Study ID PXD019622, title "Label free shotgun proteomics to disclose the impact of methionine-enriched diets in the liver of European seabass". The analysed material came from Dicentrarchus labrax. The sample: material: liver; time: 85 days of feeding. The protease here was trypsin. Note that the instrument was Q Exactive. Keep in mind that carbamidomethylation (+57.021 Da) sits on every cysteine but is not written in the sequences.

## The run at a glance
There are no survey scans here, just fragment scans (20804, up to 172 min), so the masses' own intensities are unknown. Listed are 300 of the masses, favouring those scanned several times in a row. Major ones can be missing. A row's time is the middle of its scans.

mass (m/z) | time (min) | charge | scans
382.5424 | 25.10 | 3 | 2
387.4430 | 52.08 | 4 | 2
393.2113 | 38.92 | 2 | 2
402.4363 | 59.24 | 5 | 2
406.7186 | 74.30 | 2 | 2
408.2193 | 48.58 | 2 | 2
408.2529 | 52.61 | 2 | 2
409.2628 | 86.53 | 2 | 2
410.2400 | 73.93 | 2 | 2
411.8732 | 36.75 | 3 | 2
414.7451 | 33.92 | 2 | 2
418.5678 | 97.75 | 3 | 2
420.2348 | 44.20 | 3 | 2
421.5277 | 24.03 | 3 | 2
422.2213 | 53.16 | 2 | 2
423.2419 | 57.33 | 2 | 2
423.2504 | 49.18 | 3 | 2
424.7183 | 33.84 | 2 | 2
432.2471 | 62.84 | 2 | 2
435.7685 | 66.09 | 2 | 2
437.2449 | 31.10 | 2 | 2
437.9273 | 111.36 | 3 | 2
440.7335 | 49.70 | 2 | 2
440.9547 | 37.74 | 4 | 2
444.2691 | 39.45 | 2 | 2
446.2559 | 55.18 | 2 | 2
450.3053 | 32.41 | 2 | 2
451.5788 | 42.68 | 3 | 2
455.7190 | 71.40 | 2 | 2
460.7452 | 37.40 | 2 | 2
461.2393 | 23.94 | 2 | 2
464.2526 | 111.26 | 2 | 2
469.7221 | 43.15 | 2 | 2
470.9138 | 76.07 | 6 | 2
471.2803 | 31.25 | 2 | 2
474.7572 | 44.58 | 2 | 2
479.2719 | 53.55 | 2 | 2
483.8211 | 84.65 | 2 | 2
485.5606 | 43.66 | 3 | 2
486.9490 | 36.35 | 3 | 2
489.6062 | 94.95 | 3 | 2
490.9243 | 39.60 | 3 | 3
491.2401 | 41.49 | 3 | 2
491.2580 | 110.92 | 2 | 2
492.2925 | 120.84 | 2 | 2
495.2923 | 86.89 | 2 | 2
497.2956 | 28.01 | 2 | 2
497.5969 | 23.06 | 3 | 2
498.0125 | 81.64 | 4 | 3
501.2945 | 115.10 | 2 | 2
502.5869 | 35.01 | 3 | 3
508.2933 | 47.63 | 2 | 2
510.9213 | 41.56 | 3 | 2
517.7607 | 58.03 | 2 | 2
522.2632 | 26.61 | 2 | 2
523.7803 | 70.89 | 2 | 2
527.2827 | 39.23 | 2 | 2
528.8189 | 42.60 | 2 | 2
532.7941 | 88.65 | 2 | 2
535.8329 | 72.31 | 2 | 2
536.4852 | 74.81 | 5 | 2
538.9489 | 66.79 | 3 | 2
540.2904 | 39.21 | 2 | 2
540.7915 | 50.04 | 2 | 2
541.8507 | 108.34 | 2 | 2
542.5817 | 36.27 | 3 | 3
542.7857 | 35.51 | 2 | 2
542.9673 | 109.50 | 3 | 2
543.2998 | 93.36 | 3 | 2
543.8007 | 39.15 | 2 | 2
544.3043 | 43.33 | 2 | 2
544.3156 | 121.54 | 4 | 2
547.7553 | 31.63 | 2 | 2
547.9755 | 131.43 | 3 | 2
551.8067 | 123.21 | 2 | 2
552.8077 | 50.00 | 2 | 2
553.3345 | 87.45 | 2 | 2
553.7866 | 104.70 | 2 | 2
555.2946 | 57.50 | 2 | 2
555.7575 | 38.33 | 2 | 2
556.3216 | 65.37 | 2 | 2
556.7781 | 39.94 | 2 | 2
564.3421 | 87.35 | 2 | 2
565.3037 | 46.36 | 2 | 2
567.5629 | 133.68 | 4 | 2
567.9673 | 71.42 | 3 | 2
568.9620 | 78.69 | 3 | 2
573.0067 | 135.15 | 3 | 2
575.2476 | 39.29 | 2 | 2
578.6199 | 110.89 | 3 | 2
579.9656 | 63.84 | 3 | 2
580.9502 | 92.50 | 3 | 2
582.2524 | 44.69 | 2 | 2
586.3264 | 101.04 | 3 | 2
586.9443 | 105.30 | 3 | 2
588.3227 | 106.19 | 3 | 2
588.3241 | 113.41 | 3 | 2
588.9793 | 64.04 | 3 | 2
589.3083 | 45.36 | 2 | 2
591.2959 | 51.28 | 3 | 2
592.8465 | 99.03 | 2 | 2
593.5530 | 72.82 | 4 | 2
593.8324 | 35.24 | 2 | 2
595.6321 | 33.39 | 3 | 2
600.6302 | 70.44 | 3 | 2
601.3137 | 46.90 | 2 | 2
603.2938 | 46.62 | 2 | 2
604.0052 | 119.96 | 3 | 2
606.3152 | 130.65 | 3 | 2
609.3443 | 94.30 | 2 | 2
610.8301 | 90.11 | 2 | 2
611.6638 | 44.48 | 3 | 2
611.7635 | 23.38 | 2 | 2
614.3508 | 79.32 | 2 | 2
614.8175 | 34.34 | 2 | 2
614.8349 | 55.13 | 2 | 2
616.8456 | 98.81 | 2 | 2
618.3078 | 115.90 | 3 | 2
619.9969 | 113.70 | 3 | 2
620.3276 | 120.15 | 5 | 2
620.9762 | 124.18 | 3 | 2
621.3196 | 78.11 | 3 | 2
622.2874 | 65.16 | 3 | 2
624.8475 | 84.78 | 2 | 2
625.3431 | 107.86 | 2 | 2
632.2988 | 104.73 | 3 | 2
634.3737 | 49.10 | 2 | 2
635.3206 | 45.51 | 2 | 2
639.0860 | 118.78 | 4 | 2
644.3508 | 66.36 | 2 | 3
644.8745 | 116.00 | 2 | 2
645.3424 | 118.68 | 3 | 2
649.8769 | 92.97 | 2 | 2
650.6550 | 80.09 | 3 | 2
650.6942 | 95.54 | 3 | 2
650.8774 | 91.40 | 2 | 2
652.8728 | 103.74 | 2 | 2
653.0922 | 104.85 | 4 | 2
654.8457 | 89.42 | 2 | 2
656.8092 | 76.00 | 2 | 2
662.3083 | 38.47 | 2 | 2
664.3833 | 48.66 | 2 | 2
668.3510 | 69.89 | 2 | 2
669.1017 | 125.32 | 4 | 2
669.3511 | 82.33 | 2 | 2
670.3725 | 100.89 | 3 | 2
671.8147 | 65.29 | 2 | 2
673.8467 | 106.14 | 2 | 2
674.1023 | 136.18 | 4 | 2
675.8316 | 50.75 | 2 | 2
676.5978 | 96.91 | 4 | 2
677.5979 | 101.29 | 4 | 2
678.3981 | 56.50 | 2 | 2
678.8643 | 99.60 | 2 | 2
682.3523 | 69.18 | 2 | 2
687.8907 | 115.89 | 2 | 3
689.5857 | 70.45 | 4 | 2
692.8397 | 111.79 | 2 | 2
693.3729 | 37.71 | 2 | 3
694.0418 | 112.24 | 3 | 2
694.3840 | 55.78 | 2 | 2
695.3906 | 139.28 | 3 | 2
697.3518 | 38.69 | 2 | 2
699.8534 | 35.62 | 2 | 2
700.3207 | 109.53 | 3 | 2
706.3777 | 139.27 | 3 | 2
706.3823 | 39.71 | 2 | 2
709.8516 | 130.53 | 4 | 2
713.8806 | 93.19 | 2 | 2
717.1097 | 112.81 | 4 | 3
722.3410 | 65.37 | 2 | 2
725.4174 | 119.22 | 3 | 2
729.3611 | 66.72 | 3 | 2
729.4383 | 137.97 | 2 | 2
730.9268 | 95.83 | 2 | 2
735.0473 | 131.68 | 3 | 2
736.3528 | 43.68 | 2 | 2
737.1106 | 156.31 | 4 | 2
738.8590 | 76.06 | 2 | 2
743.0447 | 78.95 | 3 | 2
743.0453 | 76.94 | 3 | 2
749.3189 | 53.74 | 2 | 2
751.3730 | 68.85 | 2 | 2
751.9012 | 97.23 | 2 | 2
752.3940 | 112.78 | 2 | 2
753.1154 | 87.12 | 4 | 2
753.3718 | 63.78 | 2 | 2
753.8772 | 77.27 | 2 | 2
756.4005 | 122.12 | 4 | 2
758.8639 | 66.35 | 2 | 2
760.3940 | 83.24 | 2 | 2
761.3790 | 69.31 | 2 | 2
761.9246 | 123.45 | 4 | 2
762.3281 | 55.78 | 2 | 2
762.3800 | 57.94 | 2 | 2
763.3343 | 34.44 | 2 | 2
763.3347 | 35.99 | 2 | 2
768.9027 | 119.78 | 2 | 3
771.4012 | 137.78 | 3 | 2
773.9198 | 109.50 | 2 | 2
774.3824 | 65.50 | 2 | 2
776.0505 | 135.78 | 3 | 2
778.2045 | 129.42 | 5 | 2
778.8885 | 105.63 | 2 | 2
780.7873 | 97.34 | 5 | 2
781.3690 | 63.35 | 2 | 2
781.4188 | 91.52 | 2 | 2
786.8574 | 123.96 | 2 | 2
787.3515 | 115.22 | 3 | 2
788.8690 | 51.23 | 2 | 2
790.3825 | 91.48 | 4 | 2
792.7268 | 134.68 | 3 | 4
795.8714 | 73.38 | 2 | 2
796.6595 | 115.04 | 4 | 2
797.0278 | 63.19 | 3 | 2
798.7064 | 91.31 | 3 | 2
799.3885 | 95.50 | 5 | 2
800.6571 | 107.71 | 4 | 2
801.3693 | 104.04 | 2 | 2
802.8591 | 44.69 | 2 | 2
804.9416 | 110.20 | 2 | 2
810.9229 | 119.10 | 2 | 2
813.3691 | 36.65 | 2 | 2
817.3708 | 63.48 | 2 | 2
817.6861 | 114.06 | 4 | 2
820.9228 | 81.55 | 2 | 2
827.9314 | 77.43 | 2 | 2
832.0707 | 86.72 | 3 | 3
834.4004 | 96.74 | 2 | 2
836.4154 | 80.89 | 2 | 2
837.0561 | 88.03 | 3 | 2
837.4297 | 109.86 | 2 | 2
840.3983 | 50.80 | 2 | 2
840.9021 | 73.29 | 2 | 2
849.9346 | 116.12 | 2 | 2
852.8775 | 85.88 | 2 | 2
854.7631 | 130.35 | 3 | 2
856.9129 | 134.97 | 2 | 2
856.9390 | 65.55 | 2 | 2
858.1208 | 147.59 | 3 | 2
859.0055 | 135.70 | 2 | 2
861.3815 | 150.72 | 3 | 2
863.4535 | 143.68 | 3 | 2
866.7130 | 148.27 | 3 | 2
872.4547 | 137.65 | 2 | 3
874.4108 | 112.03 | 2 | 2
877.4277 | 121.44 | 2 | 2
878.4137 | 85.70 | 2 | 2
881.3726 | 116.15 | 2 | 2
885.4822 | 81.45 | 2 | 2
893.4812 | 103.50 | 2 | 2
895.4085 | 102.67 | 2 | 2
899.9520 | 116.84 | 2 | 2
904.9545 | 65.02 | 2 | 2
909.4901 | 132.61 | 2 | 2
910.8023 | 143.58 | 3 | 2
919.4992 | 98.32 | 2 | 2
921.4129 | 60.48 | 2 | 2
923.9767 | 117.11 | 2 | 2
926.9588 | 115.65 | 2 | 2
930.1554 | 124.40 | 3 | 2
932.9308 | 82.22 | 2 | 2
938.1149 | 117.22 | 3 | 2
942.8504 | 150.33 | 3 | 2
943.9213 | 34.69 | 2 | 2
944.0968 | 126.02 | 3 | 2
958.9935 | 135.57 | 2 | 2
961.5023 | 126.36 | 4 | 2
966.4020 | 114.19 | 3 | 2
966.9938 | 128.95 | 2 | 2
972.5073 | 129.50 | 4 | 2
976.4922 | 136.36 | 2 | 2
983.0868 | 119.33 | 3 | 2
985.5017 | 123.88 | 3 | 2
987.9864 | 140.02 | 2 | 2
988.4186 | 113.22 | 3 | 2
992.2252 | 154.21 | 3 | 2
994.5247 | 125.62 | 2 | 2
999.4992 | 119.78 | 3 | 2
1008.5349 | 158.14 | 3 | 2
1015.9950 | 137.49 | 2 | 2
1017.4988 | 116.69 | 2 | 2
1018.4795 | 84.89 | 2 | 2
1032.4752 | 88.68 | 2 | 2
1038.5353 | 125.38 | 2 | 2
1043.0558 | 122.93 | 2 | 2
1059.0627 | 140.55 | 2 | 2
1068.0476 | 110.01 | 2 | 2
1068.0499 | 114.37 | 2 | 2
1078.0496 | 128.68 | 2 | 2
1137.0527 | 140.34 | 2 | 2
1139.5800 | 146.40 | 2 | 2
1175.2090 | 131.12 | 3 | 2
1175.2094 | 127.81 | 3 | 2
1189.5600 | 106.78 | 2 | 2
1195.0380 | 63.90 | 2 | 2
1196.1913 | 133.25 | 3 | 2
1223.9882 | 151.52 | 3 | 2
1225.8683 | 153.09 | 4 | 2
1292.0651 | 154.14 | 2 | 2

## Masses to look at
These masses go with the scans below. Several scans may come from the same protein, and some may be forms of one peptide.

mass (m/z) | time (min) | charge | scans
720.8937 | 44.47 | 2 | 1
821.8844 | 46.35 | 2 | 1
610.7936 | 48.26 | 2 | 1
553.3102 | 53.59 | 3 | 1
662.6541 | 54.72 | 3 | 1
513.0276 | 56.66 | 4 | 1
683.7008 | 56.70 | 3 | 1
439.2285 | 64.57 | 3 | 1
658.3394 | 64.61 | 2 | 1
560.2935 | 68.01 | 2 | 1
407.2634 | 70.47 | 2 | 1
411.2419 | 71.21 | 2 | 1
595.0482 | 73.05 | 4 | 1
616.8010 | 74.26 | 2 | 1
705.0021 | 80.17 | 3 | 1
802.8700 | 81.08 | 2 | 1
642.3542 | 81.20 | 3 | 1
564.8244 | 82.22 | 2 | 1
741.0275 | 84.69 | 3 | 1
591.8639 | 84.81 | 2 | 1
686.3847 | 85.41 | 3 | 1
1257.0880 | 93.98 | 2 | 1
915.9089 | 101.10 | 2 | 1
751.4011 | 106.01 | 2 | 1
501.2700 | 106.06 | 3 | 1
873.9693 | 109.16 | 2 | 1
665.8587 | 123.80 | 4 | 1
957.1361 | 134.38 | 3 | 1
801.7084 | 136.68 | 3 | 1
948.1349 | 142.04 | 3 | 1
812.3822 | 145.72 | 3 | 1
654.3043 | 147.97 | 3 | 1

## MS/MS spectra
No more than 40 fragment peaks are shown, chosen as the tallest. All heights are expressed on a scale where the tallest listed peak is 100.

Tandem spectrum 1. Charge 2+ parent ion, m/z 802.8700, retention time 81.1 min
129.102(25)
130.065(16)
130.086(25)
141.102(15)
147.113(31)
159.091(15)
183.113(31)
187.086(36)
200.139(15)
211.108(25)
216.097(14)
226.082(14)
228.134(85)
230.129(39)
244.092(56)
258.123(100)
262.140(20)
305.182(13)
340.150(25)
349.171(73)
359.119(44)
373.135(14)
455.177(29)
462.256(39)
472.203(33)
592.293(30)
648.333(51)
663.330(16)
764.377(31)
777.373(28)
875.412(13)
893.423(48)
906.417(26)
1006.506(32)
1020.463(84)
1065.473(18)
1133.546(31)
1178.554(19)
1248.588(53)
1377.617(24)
Best candidate: INEDINEEWISDK
Match confidence: 90%
Alternatives: -
Peak labels: [(228.134, "b2"), (1020.463, "y8"), (349.171, "y3"), (244.092, "int(NE)"), (648.333, "y5"), (359.119, "int(NED)"), (462.256, "y4"), (472.203, "b4"), (147.113, "y1"), (1133.546, "y9"), (455.177, "b4-NH3"), (777.373, "y6"), (906.417, "y7"), (129.102, "y1-H2O"), (130.086, "y1-NH3"), (340.150, "b3-NH3"), (211.108, "b2-NH3"), (1377.617, "y11"), (262.140, "y2"), (200.139, "a2"), (159.091, "immonium W"), (373.135, "int(NEE)"), (216.097, "int(NE-CO)"), (226.082, "int(NE-H2O)")]

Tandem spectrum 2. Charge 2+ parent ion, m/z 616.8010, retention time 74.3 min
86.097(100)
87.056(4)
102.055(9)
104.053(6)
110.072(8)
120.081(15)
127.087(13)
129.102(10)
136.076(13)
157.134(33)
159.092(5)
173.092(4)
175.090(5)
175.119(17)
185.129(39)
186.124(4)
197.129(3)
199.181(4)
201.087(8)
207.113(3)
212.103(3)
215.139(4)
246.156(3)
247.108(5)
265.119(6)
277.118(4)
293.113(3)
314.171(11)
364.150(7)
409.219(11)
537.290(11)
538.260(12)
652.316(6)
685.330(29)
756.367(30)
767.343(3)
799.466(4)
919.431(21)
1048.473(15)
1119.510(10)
Best candidate: IAEYAFEYAR
Match confidence: 99%
Alternatives: -
Peak labels: [(86.097, "immonium L/I"), (185.129, "b2"), (157.134, "a2"), (756.367, "y6"), (685.330, "y5"), (919.431, "y7"), (175.119, "y1"), (120.081, "immonium F"), (1048.473, "y8"), (136.076, "immonium Y"), (538.260, "y4"), (314.171, "b3"), (409.219, "y3"), (1119.510, "y9"), (102.055, "immonium E"), (201.087, "int(AE)"), (364.150, "int(AEY)"), (265.119, "int(EY-CO)"), (173.092, "int(AE-CO)"), (277.118, "int(FE)"), (293.113, "int(EY)"), (246.156, "y2")]

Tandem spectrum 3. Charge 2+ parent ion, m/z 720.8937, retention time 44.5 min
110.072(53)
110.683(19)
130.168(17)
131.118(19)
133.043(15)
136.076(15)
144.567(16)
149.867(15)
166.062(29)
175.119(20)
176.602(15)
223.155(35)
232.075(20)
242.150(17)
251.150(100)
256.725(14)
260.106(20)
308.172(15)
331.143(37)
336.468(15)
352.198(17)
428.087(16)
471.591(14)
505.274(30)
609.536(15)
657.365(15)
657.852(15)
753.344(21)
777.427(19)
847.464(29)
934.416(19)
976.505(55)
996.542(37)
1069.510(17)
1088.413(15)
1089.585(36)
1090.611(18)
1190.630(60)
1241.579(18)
Best candidate: LHTLEALTASQTR
Match confidence: 90%
Alternatives: -
Peak labels: [(251.150, "b2"), (1190.630, "y11"), (976.505, "y9"), (110.072, "immonium H"), (1089.585, "y10"), (223.155, "a2"), (847.464, "y8"), (175.119, "y1"), (352.198, "b3")]

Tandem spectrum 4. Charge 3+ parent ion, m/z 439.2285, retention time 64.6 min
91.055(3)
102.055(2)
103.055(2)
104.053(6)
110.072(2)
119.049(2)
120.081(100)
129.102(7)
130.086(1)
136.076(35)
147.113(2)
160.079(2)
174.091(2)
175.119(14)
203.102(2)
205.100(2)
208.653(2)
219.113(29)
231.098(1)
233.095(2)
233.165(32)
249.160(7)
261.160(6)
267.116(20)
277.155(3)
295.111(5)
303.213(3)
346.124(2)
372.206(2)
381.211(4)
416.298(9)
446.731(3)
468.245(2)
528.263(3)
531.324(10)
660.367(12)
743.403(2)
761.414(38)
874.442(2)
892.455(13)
Best candidate: FLYMTEDLKR
Match confidence: 99%
Alternatives: -
Peak labels: [(120.081, "immonium F"), (761.414, "y6"), (136.076, "immonium Y"), (233.165, "a2"), (267.116, "int(YM-CO)"), (175.119, "y1"), (892.455, "y7"), (660.367, "y5"), (531.324, "y4"), (416.298, "y3"), (249.160, "int(LY-CO)"), (104.053, "immonium M"), (261.160, "b2"), (295.111, "int(YM)"), (381.211, "y6^2"), (277.155, "int(LY)"), (446.731, "y7^2"), (303.213, "y2"), (528.263, "y8^2"), (346.124, "int(TED)"), (205.100, "int(MT-CO)"), (372.206, "y6-H2O^2"), (208.653, "y3^2"), (203.102, "int(TE-CO)"), (874.442, "y7-H2O"), (233.095, "int(MT)"), (102.055, "immonium E"), (743.403, "y6-H2O"), (231.098, "int(TE)")]

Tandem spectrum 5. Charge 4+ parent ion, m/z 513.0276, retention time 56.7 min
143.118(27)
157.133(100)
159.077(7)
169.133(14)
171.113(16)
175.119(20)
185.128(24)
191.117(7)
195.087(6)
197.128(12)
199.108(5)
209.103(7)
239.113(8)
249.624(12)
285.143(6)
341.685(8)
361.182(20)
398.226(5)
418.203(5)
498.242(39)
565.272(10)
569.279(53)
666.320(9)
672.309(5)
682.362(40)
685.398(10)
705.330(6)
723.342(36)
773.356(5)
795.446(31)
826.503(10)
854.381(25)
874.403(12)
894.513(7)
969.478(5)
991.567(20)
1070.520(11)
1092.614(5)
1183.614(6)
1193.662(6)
Best candidate: AITGFQTHTTPVLLAHGER
Match confidence: 99%
Alternatives: -
Peak labels: [(157.133, "a2"), (569.279, "y5"), (682.362, "y6"), (498.242, "y4"), (795.446, "y7"), (185.128, "b2"), (361.182, "y3"), (175.119, "y1"), (991.567, "y9"), (171.113, "int(TP-CO)"), (169.133, "int(PV-CO)"), (197.128, "int(PV)"), (249.624, "y4^2"), (239.113, "int(TH)"), (341.685, "y6^2"), (209.103, "int(AH)"), (894.513, "y8"), (159.077, "int(TG)"), (285.143, "y5^2"), (195.087, "int(HG)"), (1193.662, "y11"), (1092.614, "y10"), (398.226, "y7^2"), (199.108, "int(TP)")]

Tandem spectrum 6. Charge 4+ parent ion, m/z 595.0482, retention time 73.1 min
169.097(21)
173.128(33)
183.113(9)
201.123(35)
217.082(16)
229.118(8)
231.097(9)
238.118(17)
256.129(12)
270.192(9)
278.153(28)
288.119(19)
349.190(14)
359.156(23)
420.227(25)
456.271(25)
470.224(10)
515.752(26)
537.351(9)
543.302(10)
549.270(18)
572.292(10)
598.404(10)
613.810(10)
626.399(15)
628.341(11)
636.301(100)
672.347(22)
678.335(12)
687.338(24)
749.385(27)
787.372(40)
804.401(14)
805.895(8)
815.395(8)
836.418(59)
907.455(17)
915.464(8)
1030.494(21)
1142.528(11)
Best candidate: RIWSEDKDITEPASLSEAAMK
Match confidence: 99%
Alternatives: -
Peak labels: [(636.301, "y6"), (836.418, "y8"), (787.372, "b6"), (201.123, "int(SL)"), (173.128, "int(SL-CO)"), (278.153, "y2"), (749.385, "y7"), (515.752, "b8^2"), (420.227, "y4"), (456.271, "b3"), (687.338, "b11^2"), (359.156, "int(DKD)"), (672.347, "b5"), (169.097, "int(PA)"), (1030.494, "b8"), (288.119, "int(SEA)"), (549.270, "y5"), (907.455, "y9"), (238.118, "int(PAS-H2O)"), (217.082, "int(SE)"), (349.190, "y3"), (678.335, "b11-H2O^2"), (256.129, "int(PAS)"), (613.810, "b10-H2O^2"), (572.292, "b9^2"), (543.302, "b4"), (270.192, "b2"), (231.097, "int(TE)"), (183.113, "int(SL-H2O)"), (805.895, "b14-H2O^2"), (915.464, "b7"), (229.118, "int(DI)")]

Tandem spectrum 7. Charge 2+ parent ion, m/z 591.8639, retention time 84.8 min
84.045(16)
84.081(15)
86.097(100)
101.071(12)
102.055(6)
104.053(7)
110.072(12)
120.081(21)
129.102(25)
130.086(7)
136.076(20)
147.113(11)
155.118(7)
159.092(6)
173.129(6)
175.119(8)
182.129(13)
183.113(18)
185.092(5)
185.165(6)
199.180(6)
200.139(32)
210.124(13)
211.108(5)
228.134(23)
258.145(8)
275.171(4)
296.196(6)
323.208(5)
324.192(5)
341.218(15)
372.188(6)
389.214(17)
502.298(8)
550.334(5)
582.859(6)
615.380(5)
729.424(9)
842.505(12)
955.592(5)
Best candidate: QVILNLINQK
Match confidence: 99%
Alternatives: -
Peak labels: [(86.097, "immonium L/I"), (200.139, "a2"), (129.102, "y1-H2O"), (228.134, "b2"), (389.214, "y3"), (84.045, "immonium Q-NH3"), (84.081, "immonium K-NH3"), (341.218, "b3"), (210.124, "b2-H2O"), (101.071, "a1"), (842.505, "y7"), (147.113, "y1"), (729.424, "y6"), (258.145, "y2-NH3"), (502.298, "y4"), (130.086, "y1-NH3"), (372.188, "y3-NH3"), (582.859, "parent-H2O^2"), (550.334, "b5-H2O"), (211.108, "b2-NH3"), (323.208, "b3-H2O"), (955.592, "y8"), (324.192, "b3-NH3"), (615.380, "y5"), (275.171, "y2")]

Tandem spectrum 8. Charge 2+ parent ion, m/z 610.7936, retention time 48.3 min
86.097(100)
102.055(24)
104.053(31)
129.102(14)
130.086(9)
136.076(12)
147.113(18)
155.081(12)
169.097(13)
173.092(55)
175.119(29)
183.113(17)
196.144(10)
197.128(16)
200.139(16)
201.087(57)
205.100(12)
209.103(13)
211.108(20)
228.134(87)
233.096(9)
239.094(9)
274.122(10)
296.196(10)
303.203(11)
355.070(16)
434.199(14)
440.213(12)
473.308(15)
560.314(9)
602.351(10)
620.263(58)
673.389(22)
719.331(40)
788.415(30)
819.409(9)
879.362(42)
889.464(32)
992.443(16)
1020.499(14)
Best candidate: AEMTDAEGLGVK
Match confidence: 99%
Alternatives: -
Peak labels: [(86.097, "immonium L/I"), (228.134, "int(GLG)"), (201.087, "b2"), (173.092, "a2"), (889.464, "y9"), (104.053, "immonium M"), (788.415, "y8"), (102.055, "immonium E"), (673.389, "y7"), (147.113, "y1"), (473.308, "y5"), (1020.499, "y10"), (129.102, "y1-H2O"), (205.100, "int(MT-CO)"), (303.203, "y3"), (602.351, "y6"), (233.096, "int(MT)"), (130.086, "y1-NH3")]

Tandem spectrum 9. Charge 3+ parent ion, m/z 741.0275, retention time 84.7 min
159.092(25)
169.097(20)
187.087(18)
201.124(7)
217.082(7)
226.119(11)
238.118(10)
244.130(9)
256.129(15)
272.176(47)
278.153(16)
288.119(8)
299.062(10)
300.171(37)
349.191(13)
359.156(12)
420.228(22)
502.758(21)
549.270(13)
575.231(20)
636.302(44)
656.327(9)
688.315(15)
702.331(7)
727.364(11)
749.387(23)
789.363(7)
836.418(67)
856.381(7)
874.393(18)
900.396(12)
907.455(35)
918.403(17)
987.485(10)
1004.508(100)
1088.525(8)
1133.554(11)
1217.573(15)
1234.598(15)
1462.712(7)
Against scan 6, this peptide measures about 156.10 Da lighter. Recurring here: scan 6's y2, y3, y4, y5, y6, y7, y8 and y9. Moved by the same mass: scan 6's b3 to 300.171 (b2 here), b8 to 874.393 (b7 here).
Best candidate: IWSEDKDITEPASLSEAAMK
Match confidence: 99%
Alternatives: -
Peak labels: [(1004.508, "y10"), (836.418, "y8"), (272.176, "a2"), (636.302, "y6"), (300.171, "b2"), (907.455, "y9"), (159.092, "immonium W"), (749.387, "y7"), (420.228, "y4"), (502.758, "y10^2"), (169.097, "int(PA)"), (874.393, "b7"), (278.153, "y2"), (1217.573, "b10"), (256.129, "int(PAS)"), (1234.598, "y12"), (549.270, "y5"), (349.191, "y3"), (359.156, "int(DKD)"), (1133.554, "y11"), (238.118, "int(PAS-H2O)"), (987.485, "b8"), (244.130, "int(DK)"), (288.119, "int(SEA)"), (1088.525, "b9"), (217.082, "int(SE)"), (856.381, "b7-H2O"), (201.124, "int(SL)"), (1462.712, "y14")]

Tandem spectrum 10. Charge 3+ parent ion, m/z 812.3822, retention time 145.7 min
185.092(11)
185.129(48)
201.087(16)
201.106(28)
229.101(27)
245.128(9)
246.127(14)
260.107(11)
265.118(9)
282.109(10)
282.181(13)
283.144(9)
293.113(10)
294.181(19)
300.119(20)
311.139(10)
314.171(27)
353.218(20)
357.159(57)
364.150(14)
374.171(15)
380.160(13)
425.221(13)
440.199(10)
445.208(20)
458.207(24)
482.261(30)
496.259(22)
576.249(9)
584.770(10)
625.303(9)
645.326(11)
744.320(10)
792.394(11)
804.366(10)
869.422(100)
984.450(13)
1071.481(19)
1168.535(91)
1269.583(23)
Best candidate: LAEYFSVPMQTPSDPFEAMFK
Match confidence: 99%
Alternatives: -
Peak labels: [(869.422, "y7"), (1168.535, "y10"), (357.159, "int(PMQ)"), (185.129, "b2"), (201.106, "int(PM-CO)"), (229.101, "int(PM)"), (314.171, "b3"), (458.207, "int(PMQT)"), (1269.583, "y11"), (496.259, "y4"), (445.208, "int(PFEA)"), (300.119, "int(PSD)"), (1071.481, "y9"), (294.181, "y2"), (201.087, "int(AE)"), (374.171, "int(PFE)"), (364.150, "int(AEY)"), (984.450, "y8"), (425.221, "y3"), (185.092, "int(PS)"), (792.394, "b7-H2O"), (260.107, "int(MQ)"), (584.770, "y10^2"), (293.113, "int(EY)"), (311.139, "int(YF)"), (804.366, "y14-H2O^2"), (282.109, "int(PSD-H2O)"), (245.128, "int(PF)"), (283.144, "int(YF-CO)"), (265.118, "int(EY-CO)"), (625.303, "y5"), (576.249, "int(PFEAM)")]

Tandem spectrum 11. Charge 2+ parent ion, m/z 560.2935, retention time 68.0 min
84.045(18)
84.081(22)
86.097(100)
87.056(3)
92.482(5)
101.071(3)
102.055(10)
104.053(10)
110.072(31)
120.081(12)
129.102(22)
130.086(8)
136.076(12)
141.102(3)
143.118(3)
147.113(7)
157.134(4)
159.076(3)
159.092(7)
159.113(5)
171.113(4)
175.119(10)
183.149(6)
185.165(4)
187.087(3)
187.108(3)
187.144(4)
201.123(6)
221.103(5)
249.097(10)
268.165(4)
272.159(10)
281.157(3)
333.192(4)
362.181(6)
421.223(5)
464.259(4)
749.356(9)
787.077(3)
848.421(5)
Best candidate: TGLVTTAWDR
Match confidence: 90%
Alternatives: -
Peak labels: [(86.097, "immonium L/I"), (175.119, "y1"), (272.159, "b3"), (749.356, "y6"), (159.092, "immonium W"), (848.421, "y7"), (159.076, "b2")]

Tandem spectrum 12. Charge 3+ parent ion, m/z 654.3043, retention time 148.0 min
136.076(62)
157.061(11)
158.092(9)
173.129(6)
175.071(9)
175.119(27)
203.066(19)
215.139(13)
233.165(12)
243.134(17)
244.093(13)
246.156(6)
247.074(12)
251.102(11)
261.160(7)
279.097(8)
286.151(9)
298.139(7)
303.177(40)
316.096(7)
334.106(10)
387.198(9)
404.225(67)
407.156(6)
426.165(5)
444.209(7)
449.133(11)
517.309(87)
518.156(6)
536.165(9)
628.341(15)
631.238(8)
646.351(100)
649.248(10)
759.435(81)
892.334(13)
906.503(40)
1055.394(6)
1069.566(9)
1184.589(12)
Best candidate: SDMDSLQDYFLELTGAR
Match confidence: 99%
Alternatives: -
Peak labels: [(646.351, "y6"), (517.309, "y5"), (759.435, "y7"), (404.225, "y4"), (136.076, "immonium Y"), (906.503, "y8"), (303.177, "y3"), (175.119, "y1"), (203.066, "b2"), (243.134, "int(LE)"), (628.341, "y6-H2O"), (215.139, "int(LT)"), (892.334, "b8"), (244.093, "int(QD)"), (247.074, "int(DM)"), (1184.589, "y10"), (233.165, "int(FL-CO)"), (449.133, "b4"), (251.102, "int(DY-CO)"), (649.248, "b6"), (334.106, "b3"), (387.198, "y4-NH3"), (1069.566, "y9"), (536.165, "b5"), (286.151, "y3-NH3"), (158.092, "y1-NH3"), (175.071, "a2"), (279.097, "int(DY)"), (631.238, "b6-H2O"), (261.160, "int(FL)"), (316.096, "b3-H2O"), (444.209, "int(DSLQ)"), (518.156, "b5-H2O"), (246.156, "y2"), (1055.394, "b9"), (407.156, "int(QDY)"), (426.165, "int(DYF)")]

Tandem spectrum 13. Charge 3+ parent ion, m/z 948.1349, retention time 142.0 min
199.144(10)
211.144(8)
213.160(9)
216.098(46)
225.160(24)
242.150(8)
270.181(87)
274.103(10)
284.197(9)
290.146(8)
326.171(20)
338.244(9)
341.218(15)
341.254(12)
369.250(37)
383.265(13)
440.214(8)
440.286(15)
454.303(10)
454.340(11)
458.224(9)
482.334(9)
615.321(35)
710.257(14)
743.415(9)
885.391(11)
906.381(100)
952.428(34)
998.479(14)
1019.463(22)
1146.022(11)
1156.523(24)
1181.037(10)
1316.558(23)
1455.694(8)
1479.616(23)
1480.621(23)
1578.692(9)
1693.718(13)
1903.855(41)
Best candidate: GIVVLAGDTLPIDVYCHLPVMCEDR
Match confidence: 99%
Alternatives: -
Peak labels: [(906.381, "y7"), (270.181, "b3"), (1903.855, "y15"), (369.250, "b4"), (952.428, "y15^2"), (1156.523, "y9"), (1316.558, "y10"), (1480.621, "y11 M+1"), (1479.616, "y11"), (1019.463, "y8"), (326.171, "int(PID)"), (341.218, "int(VLAG)"), (710.257, "y5"), (383.265, "int(VVLA)"), (1693.718, "y13"), (341.254, "a4"), (454.340, "a5"), (274.103, "int(GDT)"), (199.144, "int(VV)"), (1181.037, "y20^2"), (284.197, "int(VLA)"), (213.160, "int(IV)"), (482.334, "b5"), (1578.692, "y12"), (290.146, "y2"), (211.144, "int(LP)"), (242.150, "int(LAG)")]

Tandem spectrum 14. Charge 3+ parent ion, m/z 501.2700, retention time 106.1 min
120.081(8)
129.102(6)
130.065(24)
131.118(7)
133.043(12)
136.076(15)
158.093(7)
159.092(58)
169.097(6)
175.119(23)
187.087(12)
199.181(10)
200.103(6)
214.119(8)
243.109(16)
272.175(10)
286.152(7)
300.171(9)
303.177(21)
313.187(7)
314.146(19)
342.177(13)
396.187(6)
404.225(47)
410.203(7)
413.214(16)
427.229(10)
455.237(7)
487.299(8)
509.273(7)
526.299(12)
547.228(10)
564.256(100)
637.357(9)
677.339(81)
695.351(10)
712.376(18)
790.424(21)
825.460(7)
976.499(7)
Best candidate: VNQAIWLLCTGAR
Match confidence: 99%
Alternatives: -
Peak labels: [(564.256, "y5"), (677.339, "y6"), (159.092, "immonium W"), (404.225, "y4"), (175.119, "y1"), (790.424, "y7"), (303.177, "y3"), (314.146, "int(NQA)"), (712.376, "b6"), (413.214, "b4"), (243.109, "int(NQ)"), (342.177, "b3"), (133.043, "immonium C(cam)"), (526.299, "b5"), (272.175, "int(IW-CO)"), (427.229, "int(NQAI)"), (547.228, "y5-NH3"), (695.351, "b6-NH3"), (300.171, "int(IW)"), (214.119, "b2"), (313.187, "int(QAI)"), (825.460, "b7"), (158.093, "y1-NH3"), (509.273, "b5-NH3"), (976.499, "y8"), (286.152, "y3-NH3"), (396.187, "b4-NH3"), (200.103, "int(QA)")]

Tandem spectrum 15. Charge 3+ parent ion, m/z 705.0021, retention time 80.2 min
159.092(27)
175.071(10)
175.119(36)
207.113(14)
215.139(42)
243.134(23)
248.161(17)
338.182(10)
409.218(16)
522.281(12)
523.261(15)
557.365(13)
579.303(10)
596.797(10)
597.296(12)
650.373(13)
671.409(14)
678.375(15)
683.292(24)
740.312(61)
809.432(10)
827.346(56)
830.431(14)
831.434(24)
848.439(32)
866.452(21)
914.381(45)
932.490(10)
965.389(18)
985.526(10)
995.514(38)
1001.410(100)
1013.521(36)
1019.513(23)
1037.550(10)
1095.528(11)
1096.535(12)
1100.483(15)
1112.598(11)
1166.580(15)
Best candidate: WVVHGVTSFVSSSGCNAYR
Match confidence: 99%
Alternatives: -
Peak labels: [(1001.410, "y9"), (740.312, "y6"), (827.346, "y7"), (914.381, "y8"), (995.514, "b9-H2O"), (175.119, "y1"), (1013.521, "b9"), (848.439, "b8-H2O"), (159.092, "immonium W"), (683.292, "y5"), (866.452, "b8"), (409.218, "y3"), (1100.483, "y10"), (678.375, "b6"), (523.261, "y4"), (650.373, "a6"), (522.281, "b4"), (1112.598, "b10"), (175.071, "int(SS)"), (985.526, "a9"), (338.182, "y2"), (579.303, "b5")]

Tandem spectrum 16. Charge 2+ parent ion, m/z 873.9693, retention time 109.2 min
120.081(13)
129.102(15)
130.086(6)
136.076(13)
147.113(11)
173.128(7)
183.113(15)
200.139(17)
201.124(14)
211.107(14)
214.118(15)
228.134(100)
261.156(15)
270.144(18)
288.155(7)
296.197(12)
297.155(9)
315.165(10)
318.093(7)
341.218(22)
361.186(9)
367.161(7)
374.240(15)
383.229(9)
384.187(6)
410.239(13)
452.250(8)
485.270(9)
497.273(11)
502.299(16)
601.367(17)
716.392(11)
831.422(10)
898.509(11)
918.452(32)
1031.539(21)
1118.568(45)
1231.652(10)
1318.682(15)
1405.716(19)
Best candidate: INLSSLSLSDDVQLNK at M+1
Match confidence: 99%
Alternatives: -
Peak labels: [(228.134, "b2"), (1118.568, "y10"), (918.452, "y8"), (341.218, "b3"), (1031.539, "y9"), (1405.716, "y13"), (270.144, "int(LSS-H2O)"), (601.367, "y5"), (200.139, "a2"), (502.299, "y4"), (374.240, "y3"), (183.113, "int(LS-H2O)"), (1318.682, "y12"), (129.102, "y1-H2O"), (261.156, "y2"), (201.124, "int(LS)"), (211.107, "b2-NH3"), (410.239, "b4-H2O"), (716.392, "y6"), (497.273, "b5-H2O"), (147.113, "y1"), (1231.652, "y11"), (831.422, "y7"), (315.165, "int(NLS)"), (297.155, "int(NLS-H2O)"), (485.270, "y4-NH3"), (318.093, "int(SDD)"), (288.155, "int(LSS)"), (173.128, "int(LS-CO)"), (130.086, "y1-NH3")]

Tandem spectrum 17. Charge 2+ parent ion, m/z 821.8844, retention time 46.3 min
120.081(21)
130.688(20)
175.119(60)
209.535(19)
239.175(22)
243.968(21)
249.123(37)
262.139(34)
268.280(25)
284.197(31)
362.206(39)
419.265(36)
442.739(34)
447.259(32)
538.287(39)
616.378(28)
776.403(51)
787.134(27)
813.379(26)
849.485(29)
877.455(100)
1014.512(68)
Best candidate: SGSSFYHTCGGTLIR
Match confidence: 90%
Alternatives: -
Peak labels: [(877.455, "y8"), (1014.512, "y9"), (175.119, "y1"), (776.403, "y7"), (616.378, "y6"), (813.379, "parent-NH3^2"), (120.081, "immonium F")]

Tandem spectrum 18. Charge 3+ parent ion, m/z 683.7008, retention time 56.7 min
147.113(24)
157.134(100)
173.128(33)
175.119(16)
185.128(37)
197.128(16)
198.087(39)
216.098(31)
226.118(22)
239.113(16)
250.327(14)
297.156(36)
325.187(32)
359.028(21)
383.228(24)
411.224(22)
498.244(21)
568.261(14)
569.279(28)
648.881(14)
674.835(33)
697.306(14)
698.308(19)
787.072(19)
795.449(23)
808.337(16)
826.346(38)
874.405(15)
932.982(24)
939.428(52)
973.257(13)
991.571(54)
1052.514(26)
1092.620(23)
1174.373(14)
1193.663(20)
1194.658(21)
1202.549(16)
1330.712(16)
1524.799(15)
The same neutral mass as scan 5, at another charge and at about the same time. Recurring here: scan 5's b2, y1, y4, y5, y7, y9, y10 and y11.
Best candidate: AITGFQTHTTPVLLAHGER
Match confidence: 99%
Alternatives: -
Peak labels: [(157.134, "a2"), (991.571, "y9"), (185.128, "b2"), (325.187, "b4-H2O"), (569.279, "y5"), (932.982, "y17^2"), (1092.620, "y10"), (795.449, "y7"), (1194.658, "y11 M+1"), (498.244, "y4"), (1193.663, "y11"), (1330.712, "y12"), (175.119, "y1")]

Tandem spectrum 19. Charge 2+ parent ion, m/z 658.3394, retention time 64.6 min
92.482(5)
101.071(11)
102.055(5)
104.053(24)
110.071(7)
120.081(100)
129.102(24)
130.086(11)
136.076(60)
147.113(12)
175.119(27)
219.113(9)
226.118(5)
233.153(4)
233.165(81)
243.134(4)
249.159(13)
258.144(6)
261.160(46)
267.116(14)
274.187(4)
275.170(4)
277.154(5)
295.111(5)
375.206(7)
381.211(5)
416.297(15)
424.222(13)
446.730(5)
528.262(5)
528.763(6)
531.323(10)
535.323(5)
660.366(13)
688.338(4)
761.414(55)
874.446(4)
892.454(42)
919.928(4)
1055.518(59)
Same neutral mass as scan 4, at another charge and at about the same time. The peaks in common include scan 4's y3, y4, y5, y6, y6^2, y7, y7^2 and y8^2.
Best candidate: FLYMTEDLKR
Match confidence: 99%
Alternatives: -
Peak labels: [(120.081, "immonium F"), (233.165, "a2"), (136.076, "immonium Y"), (1055.518, "y8"), (761.414, "y6"), (261.160, "b2"), (892.454, "y7"), (175.119, "y1"), (104.053, "immonium M"), (416.297, "y3"), (267.116, "int(YM-CO)"), (660.366, "y5"), (249.159, "int(LY-CO)"), (424.222, "b3"), (531.323, "y4"), (528.763, "y8^2 M+1"), (446.730, "y7^2"), (528.262, "y8^2"), (277.154, "int(LY)"), (102.055, "immonium E"), (295.111, "int(YM)"), (381.211, "y6^2"), (874.446, "y7-H2O")]

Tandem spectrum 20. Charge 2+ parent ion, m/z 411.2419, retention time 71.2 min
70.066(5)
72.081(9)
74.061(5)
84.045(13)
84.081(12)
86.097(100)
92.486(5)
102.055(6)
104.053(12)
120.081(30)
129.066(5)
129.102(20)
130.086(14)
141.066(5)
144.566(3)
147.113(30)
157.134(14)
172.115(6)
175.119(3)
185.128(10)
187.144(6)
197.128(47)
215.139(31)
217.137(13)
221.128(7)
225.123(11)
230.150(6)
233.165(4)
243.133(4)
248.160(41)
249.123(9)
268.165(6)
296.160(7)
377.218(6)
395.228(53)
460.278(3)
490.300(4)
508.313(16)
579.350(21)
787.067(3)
Best candidate: ELALFTK
Match confidence: 95%
Alternatives: -
Peak labels: [(86.097, "immonium L/I"), (395.228, "y3"), (248.160, "y2"), (215.139, "a2"), (120.081, "immonium F"), (147.113, "y1"), (579.350, "y5"), (129.102, "y1-H2O"), (508.313, "y4"), (157.134, "int(LA-CO)"), (130.086, "y1-NH3"), (84.045, "immonium E-H2O"), (84.081, "immonium K-NH3"), (225.123, "b2-H2O"), (185.128, "int(LA)"), (249.123, "int(FT)"), (296.160, "b3-H2O"), (221.128, "int(FT-CO)"), (230.150, "y2-H2O"), (102.055, "a1"), (377.218, "y3-H2O"), (74.061, "immonium T"), (243.133, "b2"), (490.300, "y4-H2O")]

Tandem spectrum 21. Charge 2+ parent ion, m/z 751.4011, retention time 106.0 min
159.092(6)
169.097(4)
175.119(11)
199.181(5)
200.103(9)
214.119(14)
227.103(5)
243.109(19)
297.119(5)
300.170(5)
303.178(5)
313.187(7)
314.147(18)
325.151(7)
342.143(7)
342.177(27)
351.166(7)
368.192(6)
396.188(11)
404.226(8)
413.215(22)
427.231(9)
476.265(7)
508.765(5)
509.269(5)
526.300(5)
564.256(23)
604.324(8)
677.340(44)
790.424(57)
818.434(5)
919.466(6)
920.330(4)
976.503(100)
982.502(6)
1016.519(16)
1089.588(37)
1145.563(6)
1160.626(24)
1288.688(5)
Same neutral mass as scan 14, at another charge and at about the same time. The peaks in common include scan 14's b5, y1, y3, y4, y5, y6, y7 and y8.
Best candidate: VNQAIWLLCTGAR
Match confidence: 99%
Alternatives: -
Peak labels: [(976.503, "y8"), (790.424, "y7"), (677.340, "y6"), (1089.588, "y9"), (342.177, "b3"), (1160.626, "y10"), (564.256, "y5"), (413.215, "b4"), (243.109, "int(NQ)"), (314.147, "int(NQA)"), (214.119, "b2"), (175.119, "y1"), (396.188, "b4-NH3"), (200.103, "int(QA)"), (427.231, "int(NQAI)"), (404.226, "y4"), (325.151, "b3-NH3"), (313.187, "int(QAI)"), (159.092, "immonium W"), (303.178, "y3"), (1288.688, "y11"), (509.269, "b5-NH3"), (300.170, "int(IW)"), (526.300, "b5")]

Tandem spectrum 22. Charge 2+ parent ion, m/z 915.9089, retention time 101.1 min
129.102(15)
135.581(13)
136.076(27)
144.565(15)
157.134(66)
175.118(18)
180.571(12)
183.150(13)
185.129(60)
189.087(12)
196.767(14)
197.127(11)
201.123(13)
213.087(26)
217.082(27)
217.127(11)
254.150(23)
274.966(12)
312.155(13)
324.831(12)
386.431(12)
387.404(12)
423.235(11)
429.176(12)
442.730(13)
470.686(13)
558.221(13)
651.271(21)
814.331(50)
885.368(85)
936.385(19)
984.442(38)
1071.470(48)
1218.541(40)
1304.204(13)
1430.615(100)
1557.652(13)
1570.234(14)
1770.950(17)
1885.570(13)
Best candidate: AISEPDFSVAYANMCR
Match confidence: 99%
Alternatives: -
Peak labels: [(1430.615, "y12"), (885.368, "y7"), (157.134, "a2"), (185.129, "b2"), (814.331, "y6"), (1071.470, "y9"), (1218.541, "y10"), (984.442, "y8"), (217.082, "int(SE)"), (136.076, "immonium Y"), (213.087, "int(PD)"), (254.150, "b3-H2O"), (651.271, "y5"), (175.118, "y1"), (201.123, "int(IS)"), (189.087, "int(SE-CO)")]

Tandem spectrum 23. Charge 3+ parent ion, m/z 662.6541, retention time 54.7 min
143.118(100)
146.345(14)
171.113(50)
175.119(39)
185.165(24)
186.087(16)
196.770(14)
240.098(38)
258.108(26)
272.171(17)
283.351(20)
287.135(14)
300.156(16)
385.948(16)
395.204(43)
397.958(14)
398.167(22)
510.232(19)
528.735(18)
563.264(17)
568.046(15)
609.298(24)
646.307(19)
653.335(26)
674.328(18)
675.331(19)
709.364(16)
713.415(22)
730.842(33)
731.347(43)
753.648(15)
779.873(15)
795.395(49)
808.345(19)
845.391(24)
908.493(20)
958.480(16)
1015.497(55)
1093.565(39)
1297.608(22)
Best candidate: AVEQVYGSHGLNGPECLR
Match confidence: 99%
Alternatives: -
Peak labels: [(143.118, "a2"), (1015.497, "y9"), (171.113, "b2"), (731.347, "y6"), (395.204, "int(SHGL)"), (175.119, "y1"), (845.391, "y7"), (398.167, "int(NGPE)"), (674.328, "y5"), (300.156, "b3"), (958.480, "y8"), (779.873, "y14^2")]

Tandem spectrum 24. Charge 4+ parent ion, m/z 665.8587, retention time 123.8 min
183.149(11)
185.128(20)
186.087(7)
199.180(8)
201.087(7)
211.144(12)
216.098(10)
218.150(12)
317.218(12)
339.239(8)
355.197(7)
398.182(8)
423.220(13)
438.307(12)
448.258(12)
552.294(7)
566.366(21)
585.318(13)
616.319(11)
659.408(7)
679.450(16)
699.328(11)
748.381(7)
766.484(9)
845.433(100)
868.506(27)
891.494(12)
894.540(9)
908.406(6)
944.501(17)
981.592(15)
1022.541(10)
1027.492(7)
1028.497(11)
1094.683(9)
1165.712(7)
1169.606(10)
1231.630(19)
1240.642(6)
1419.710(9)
Best candidate: ALTSPLLILHAEDDNIVPYHMGLK
Match confidence: 90%
Alternatives: -
Peak labels: [(845.433, "y7"), (185.128, "b2"), (944.501, "y8"), (423.220, "y7^2"), (585.318, "y5"), (317.218, "y3"), (448.258, "y4"), (699.328, "int(PYHMGL)"), (398.182, "int(PYH)"), (355.197, "b4-H2O"), (748.381, "y6")]

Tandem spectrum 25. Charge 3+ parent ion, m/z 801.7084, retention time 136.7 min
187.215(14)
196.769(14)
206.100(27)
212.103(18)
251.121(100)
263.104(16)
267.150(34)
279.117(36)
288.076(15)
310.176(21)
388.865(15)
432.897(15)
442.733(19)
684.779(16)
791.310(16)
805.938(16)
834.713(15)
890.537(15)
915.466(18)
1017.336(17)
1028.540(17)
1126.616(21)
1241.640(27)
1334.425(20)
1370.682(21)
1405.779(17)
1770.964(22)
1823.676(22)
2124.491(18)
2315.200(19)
Best candidate: MFFDTLYDEDVIKEEAFYK
Match confidence: 90%
Alternatives: -
Peak labels: [(251.121, "a2"), (279.117, "b2"), (1241.640, "y10"), (310.176, "y2"), (1370.682, "y11"), (1126.616, "y9")]

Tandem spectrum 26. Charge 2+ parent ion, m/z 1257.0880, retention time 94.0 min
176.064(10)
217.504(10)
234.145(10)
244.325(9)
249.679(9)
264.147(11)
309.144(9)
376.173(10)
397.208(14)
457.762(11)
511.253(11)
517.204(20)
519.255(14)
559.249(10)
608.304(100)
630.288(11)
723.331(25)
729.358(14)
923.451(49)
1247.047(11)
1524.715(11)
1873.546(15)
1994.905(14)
Best candidate: LGNYAGAVQDCEQAISIDPNYSK
Match confidence: 90%
Alternatives: -
Peak labels: [(608.304, "y5"), (923.451, "y8"), (723.331, "y6"), (397.208, "y3"), (519.255, "b5"), (1994.905, "y18"), (729.358, "b8-NH3"), (630.288, "b7-NH3"), (1524.715, "y13"), (511.253, "y4"), (559.249, "b6-NH3"), (234.145, "y2")]

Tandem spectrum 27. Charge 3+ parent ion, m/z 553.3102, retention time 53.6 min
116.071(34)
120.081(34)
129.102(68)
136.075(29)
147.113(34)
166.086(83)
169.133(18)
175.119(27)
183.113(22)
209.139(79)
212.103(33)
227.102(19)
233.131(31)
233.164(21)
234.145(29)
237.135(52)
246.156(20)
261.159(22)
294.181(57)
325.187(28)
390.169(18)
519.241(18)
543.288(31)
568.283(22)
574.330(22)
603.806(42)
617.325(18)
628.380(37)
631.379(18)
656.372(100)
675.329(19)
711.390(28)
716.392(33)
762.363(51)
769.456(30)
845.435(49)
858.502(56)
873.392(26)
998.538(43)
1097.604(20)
Best candidate: HVPNLVSSIHTIGQR
Match confidence: 90%
Alternatives: -
Peak labels: [(209.139, "a2"), (237.135, "b2"), (998.538, "y9"), (711.390, "y6"), (175.119, "y1"), (574.330, "y5"), (1097.604, "y10")]
Likely also present: ARVESLIQSGVDEGAK, charge 3, m/z 553.63; its peaks: y1 147.113, y5 519.241, b5 543.288, b6 656.372, y7 675.329, y8 762.363, b7 769.456

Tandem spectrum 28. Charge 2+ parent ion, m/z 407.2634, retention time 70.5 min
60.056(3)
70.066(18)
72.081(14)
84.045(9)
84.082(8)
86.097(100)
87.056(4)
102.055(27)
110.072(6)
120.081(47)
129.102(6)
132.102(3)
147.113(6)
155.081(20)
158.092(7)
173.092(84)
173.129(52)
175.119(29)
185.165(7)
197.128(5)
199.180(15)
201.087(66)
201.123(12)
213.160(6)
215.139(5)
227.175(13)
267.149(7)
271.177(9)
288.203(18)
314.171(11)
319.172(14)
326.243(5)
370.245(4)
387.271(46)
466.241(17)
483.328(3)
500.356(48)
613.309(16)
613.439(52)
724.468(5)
Best candidate: AELLVLR
Match confidence: 99%
Alternatives: -
Peak labels: [(86.097, "immonium L/I"), (173.092, "a2"), (201.087, "b2"), (613.439, "y5"), (500.356, "y4"), (387.271, "y3"), (175.119, "y1"), (102.055, "immonium E"), (288.203, "y2"), (199.180, "int(LL-CO)"), (72.081, "immonium V"), (227.175, "int(LL)"), (314.171, "b3"), (271.177, "y2-NH3"), (84.045, "immonium E-H2O"), (158.092, "y1-NH3"), (185.165, "int(LV-CO)"), (213.160, "int(LV)"), (326.243, "int(LLV)"), (724.468, "y6-H2O"), (370.245, "y3-NH3"), (483.328, "y4-NH3")]

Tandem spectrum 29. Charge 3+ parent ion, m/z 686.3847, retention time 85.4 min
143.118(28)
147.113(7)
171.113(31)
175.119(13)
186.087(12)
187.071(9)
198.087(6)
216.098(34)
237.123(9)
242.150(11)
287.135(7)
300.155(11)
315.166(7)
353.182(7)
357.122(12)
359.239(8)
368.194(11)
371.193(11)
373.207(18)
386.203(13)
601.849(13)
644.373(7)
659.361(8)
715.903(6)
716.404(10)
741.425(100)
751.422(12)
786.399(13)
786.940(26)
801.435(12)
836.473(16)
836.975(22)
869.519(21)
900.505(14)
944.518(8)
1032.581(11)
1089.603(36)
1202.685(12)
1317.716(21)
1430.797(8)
Best candidate: VASQVAALDLGYKPGVEAIR
Match confidence: 99%
Alternatives: -
Peak labels: [(741.425, "y7"), (1089.603, "y10"), (216.098, "int(SQ)"), (171.113, "b2"), (143.118, "a2"), (786.940, "y15^2"), (836.975, "y16^2 M+1"), (869.519, "y8"), (1317.716, "y12"), (836.473, "y16^2"), (900.505, "y17^2"), (175.119, "y1"), (601.849, "y11^2"), (386.203, "b4"), (751.422, "y14^2"), (1202.685, "y11"), (368.194, "b4-H2O"), (242.150, "int(VAA)"), (1032.581, "y9"), (300.155, "int(ALD)"), (371.193, "int(AALD)"), (716.404, "y13^2 M+1"), (659.361, "y12^2"), (359.239, "y3"), (1430.797, "y13"), (315.166, "int(SQV)"), (644.373, "y6"), (287.135, "int(ASQ)"), (715.903, "y13^2"), (198.087, "int(SQ-H2O)")]

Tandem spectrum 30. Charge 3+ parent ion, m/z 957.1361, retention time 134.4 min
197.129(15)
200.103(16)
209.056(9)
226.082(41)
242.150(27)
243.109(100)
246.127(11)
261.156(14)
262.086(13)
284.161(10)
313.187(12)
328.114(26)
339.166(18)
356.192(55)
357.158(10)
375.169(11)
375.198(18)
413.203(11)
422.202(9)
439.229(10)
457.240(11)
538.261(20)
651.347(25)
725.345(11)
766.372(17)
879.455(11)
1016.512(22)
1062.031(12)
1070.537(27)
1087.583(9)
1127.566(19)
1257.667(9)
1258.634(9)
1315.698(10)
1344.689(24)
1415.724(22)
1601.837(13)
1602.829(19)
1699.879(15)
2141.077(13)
Best candidate: NQLTCLPDDIGNLASLQHLDLYNNK
Match confidence: 90%
Alternatives: -
Peak labels: [(243.109, "b2"), (356.192, "b3"), (226.082, "b2-NH3"), (1070.537, "y19^2"), (242.150, "int(QL)"), (328.114, "int(PDD)"), (651.347, "y5"), (1344.689, "y11"), (1415.724, "y12"), (1016.512, "y8"), (538.261, "y4"), (339.166, "b3-NH3"), (375.198, "y3"), (766.372, "y6"), (1699.879, "y15"), (261.156, "y2"), (262.086, "int(TC)"), (1062.031, "y19-NH3^2"), (375.169, "int(LTC)"), (457.240, "b4"), (879.455, "y7"), (439.229, "b4-H2O"), (357.158, "int(LTC-H2O)"), (1257.667, "y10")]

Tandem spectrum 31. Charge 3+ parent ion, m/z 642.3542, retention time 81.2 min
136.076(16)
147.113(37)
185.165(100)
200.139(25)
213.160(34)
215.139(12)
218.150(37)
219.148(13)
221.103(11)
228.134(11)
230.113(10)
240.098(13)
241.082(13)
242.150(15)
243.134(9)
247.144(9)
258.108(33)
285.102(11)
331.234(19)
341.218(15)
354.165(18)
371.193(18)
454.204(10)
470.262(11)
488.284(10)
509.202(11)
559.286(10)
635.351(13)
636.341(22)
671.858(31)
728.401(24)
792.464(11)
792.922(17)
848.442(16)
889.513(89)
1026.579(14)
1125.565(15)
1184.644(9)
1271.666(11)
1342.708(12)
Best candidate: VLQEIASGTHPFSQVLAK
Match confidence: 99%
Alternatives: -
Peak labels: [(185.165, "a2"), (889.513, "y8"), (147.113, "y1"), (218.150, "y2"), (213.160, "b2"), (258.108, "int(QE)"), (671.858, "y13^2"), (200.139, "y2-H2O"), (728.401, "y14^2"), (636.341, "y12^2"), (331.234, "y3"), (371.193, "int(LQE)"), (792.922, "y15^2"), (848.442, "y16-NH3^2"), (242.150, "int(LQ)"), (341.218, "b3"), (1026.579, "y9"), (240.098, "int(QE-H2O)"), (215.139, "int(EI-CO)"), (1342.708, "y13"), (470.262, "b4"), (1271.666, "y12"), (228.134, "int(QV)"), (792.464, "y7"), (230.113, "int(QE-CO)"), (559.286, "int(PFSQV)"), (1184.644, "y11"), (243.134, "int(EI)")]

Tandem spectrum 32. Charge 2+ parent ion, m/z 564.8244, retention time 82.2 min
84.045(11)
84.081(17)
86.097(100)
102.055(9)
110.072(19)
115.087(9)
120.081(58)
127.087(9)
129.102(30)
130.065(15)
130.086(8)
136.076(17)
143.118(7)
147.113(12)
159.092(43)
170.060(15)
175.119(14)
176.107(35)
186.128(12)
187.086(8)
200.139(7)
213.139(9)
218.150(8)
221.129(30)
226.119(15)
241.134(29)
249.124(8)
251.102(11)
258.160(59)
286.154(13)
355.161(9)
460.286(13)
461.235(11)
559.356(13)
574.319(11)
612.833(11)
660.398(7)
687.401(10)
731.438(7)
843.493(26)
Best candidate: WVGVILNEAK
Match confidence: 99%
Alternatives: -
Peak labels: [(86.097, "immonium L/I"), (258.160, "a2"), (159.092, "immonium W"), (129.102, "y1-H2O"), (843.493, "y8"), (84.081, "immonium K-NH3"), (286.154, "b2"), (147.113, "y1"), (461.235, "y4"), (84.045, "immonium E-H2O"), (574.319, "y5"), (687.401, "y6"), (102.055, "immonium E"), (218.150, "y2"), (130.086, "y1-NH3"), (200.139, "y2-H2O")]

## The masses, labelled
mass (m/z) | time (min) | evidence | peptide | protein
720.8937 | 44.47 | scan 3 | LHTLEALTASQTR | ACBD5A
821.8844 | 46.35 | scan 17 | SGSSFYHTCGGTLIR | ELA3
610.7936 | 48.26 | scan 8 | AEMTDAEGLGVK | Dynactin subunit 1 (A0A8C4EDC8)
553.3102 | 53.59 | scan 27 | HVPNLVSSIHTIGQR | sf3b3
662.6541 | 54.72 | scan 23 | AVEQVYGSHGLNGPECLR | Dynactin subunit 1 (A0A8C4EDC8)
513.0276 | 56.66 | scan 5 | AITGFQTHTTPVLLAHGER | 26S proteasome non-ATPase regulatory subunit 2 (A0A8C4GVS0)
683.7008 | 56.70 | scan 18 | AITGFQTHTTPVLLAHGER | 26S proteasome non-ATPase regulatory subunit 2 (A0A8C4GVS0)
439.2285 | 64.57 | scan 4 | FLYMTEDLKR | Glutathione S-transferase kappa (A0A8C4DIA0)
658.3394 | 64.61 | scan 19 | FLYMTEDLKR | Glutathione S-transferase kappa (A0A8C4DIA0)
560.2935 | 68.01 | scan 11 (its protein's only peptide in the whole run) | TGLVTTAWDR | DCC-interacting protein 13-beta (A0A8P4KBC0) (rests on one peptide)
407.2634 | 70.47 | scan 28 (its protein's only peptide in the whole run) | AELLVLR | Actin-related protein 2/3 complex subunit 5 (A0A8P4FZX6) (rests on one peptide)
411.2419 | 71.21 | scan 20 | ELALFTK | lrrc59
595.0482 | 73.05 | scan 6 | RIWSEDKDITEPASLSEAAMK | Glutathione S-transferase kappa (A0A8C4DIA0)
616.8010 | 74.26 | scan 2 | IAEYAFEYAR | Isocitrate dehydrogenase [NAD] subunit, mitochondrial (A0A8P4KI03)
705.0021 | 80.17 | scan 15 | WVVHGVTSFVSSSGCNAYR | ELA3
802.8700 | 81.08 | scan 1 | INEDINEEWISDK | NADH-ubiquinone oxidoreductase 75 kDa subunit, mitochondrial (A0A8C4ES99)
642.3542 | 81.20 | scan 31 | VLQEIASGTHPFSQVLAK | NADH-ubiquinone oxidoreductase 75 kDa subunit, mitochondrial (A0A8C4ES99)
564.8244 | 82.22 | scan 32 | WVGVILNEAK | Dynactin subunit 1 (A0A8C4EDC8)
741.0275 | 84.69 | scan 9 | IWSEDKDITEPASLSEAAMK | Glutathione S-transferase kappa (A0A8C4DIA0)
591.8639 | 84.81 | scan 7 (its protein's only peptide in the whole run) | QVILNLINQK | sacm1lb (rests on one peptide)
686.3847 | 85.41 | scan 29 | VASQVAALDLGYKPGVEAIR | NADH-ubiquinone oxidoreductase 75 kDa subunit, mitochondrial (A0A8C4ES99)
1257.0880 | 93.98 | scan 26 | LGNYAGAVQDCEQAISIDPNYSK | sgta
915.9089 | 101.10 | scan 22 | AISEPDFSVAYANMCR | Eukaryotic translation initiation factor 4 gamma, 1a (A0A8P4KB37) (or a close relative)
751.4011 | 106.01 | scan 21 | VNQAIWLLCTGAR | rps5
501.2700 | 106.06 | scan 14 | VNQAIWLLCTGAR | rps5
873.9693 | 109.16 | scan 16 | INLSSLSLSDDVQLNK at M+1 | Eukaryotic translation initiation factor 4 gamma, 1a (A0A8P4KB37)
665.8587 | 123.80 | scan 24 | ALTSPLLILHAEDDNIVPYHMGLK | Abhydrolase domain-containing protein 12 (A0A8C4NZ91)
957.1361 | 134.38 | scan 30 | NQLTCLPDDIGNLASLQHLDLYNNK | lrrc59
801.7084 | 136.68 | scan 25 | MFFDTLYDEDVIKEEAFYK | a variant or close relative of Eukaryotic translation initiation factor 4 gamma, 1a (A0A8P4KB37)
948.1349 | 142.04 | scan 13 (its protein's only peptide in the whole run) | GIVVLAGDTLPIDVYCHLPVMCEDR | nhp2 (rests on one peptide)
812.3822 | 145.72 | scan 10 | LAEYFSVPMQTPSDPFEAMFK | Glutathione S-transferase kappa (A0A8C4DIA0)
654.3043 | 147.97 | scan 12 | SDMDSLQDYFLELTGAR | GLRX1

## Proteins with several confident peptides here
- Scans 1, 29 and 31: 3 peptides of NADH-ubiquinone oxidoreductase 75 kDa subunit, mitochondrial (A0A8C4ES99). These scans cover residues 284-296, 458-475 and 526-545 of its 734 residues.
- Scans 4, 6, 9, 10 and 19: 4 peptides of Glutathione S-transferase kappa (LOC127366841, A0A8C4DIA0). These scans cover residues 62-92 and 126-146 of its 228 residues.
- Scans 8, 23 and 32: 3 peptides of Dynactin subunit 1 (LOC127379281, A0A8C4EDC8). These scans cover residues 43-52, 848-865 and 908-919 of its 1246 residues.
- Scans 15 and 17: 2 peptides of pancreatic elastase (ELA3, E6ZF37). These scans cover residues 55-69 and 232-250 of its 286 residues.
- Scans 16, 22 and 25: 3 peptides of Eukaryotic translation initiation factor 4 gamma, 1a (A0A8P4KB37) or of its close relatives.
- Scans 20 and 30: 2 peptides of Leucine-rich repeat-containing protein 59 (lrrc59, A0A8P4G9U0). These scans cover residues 33-39 and 71-95 of its 323 residues.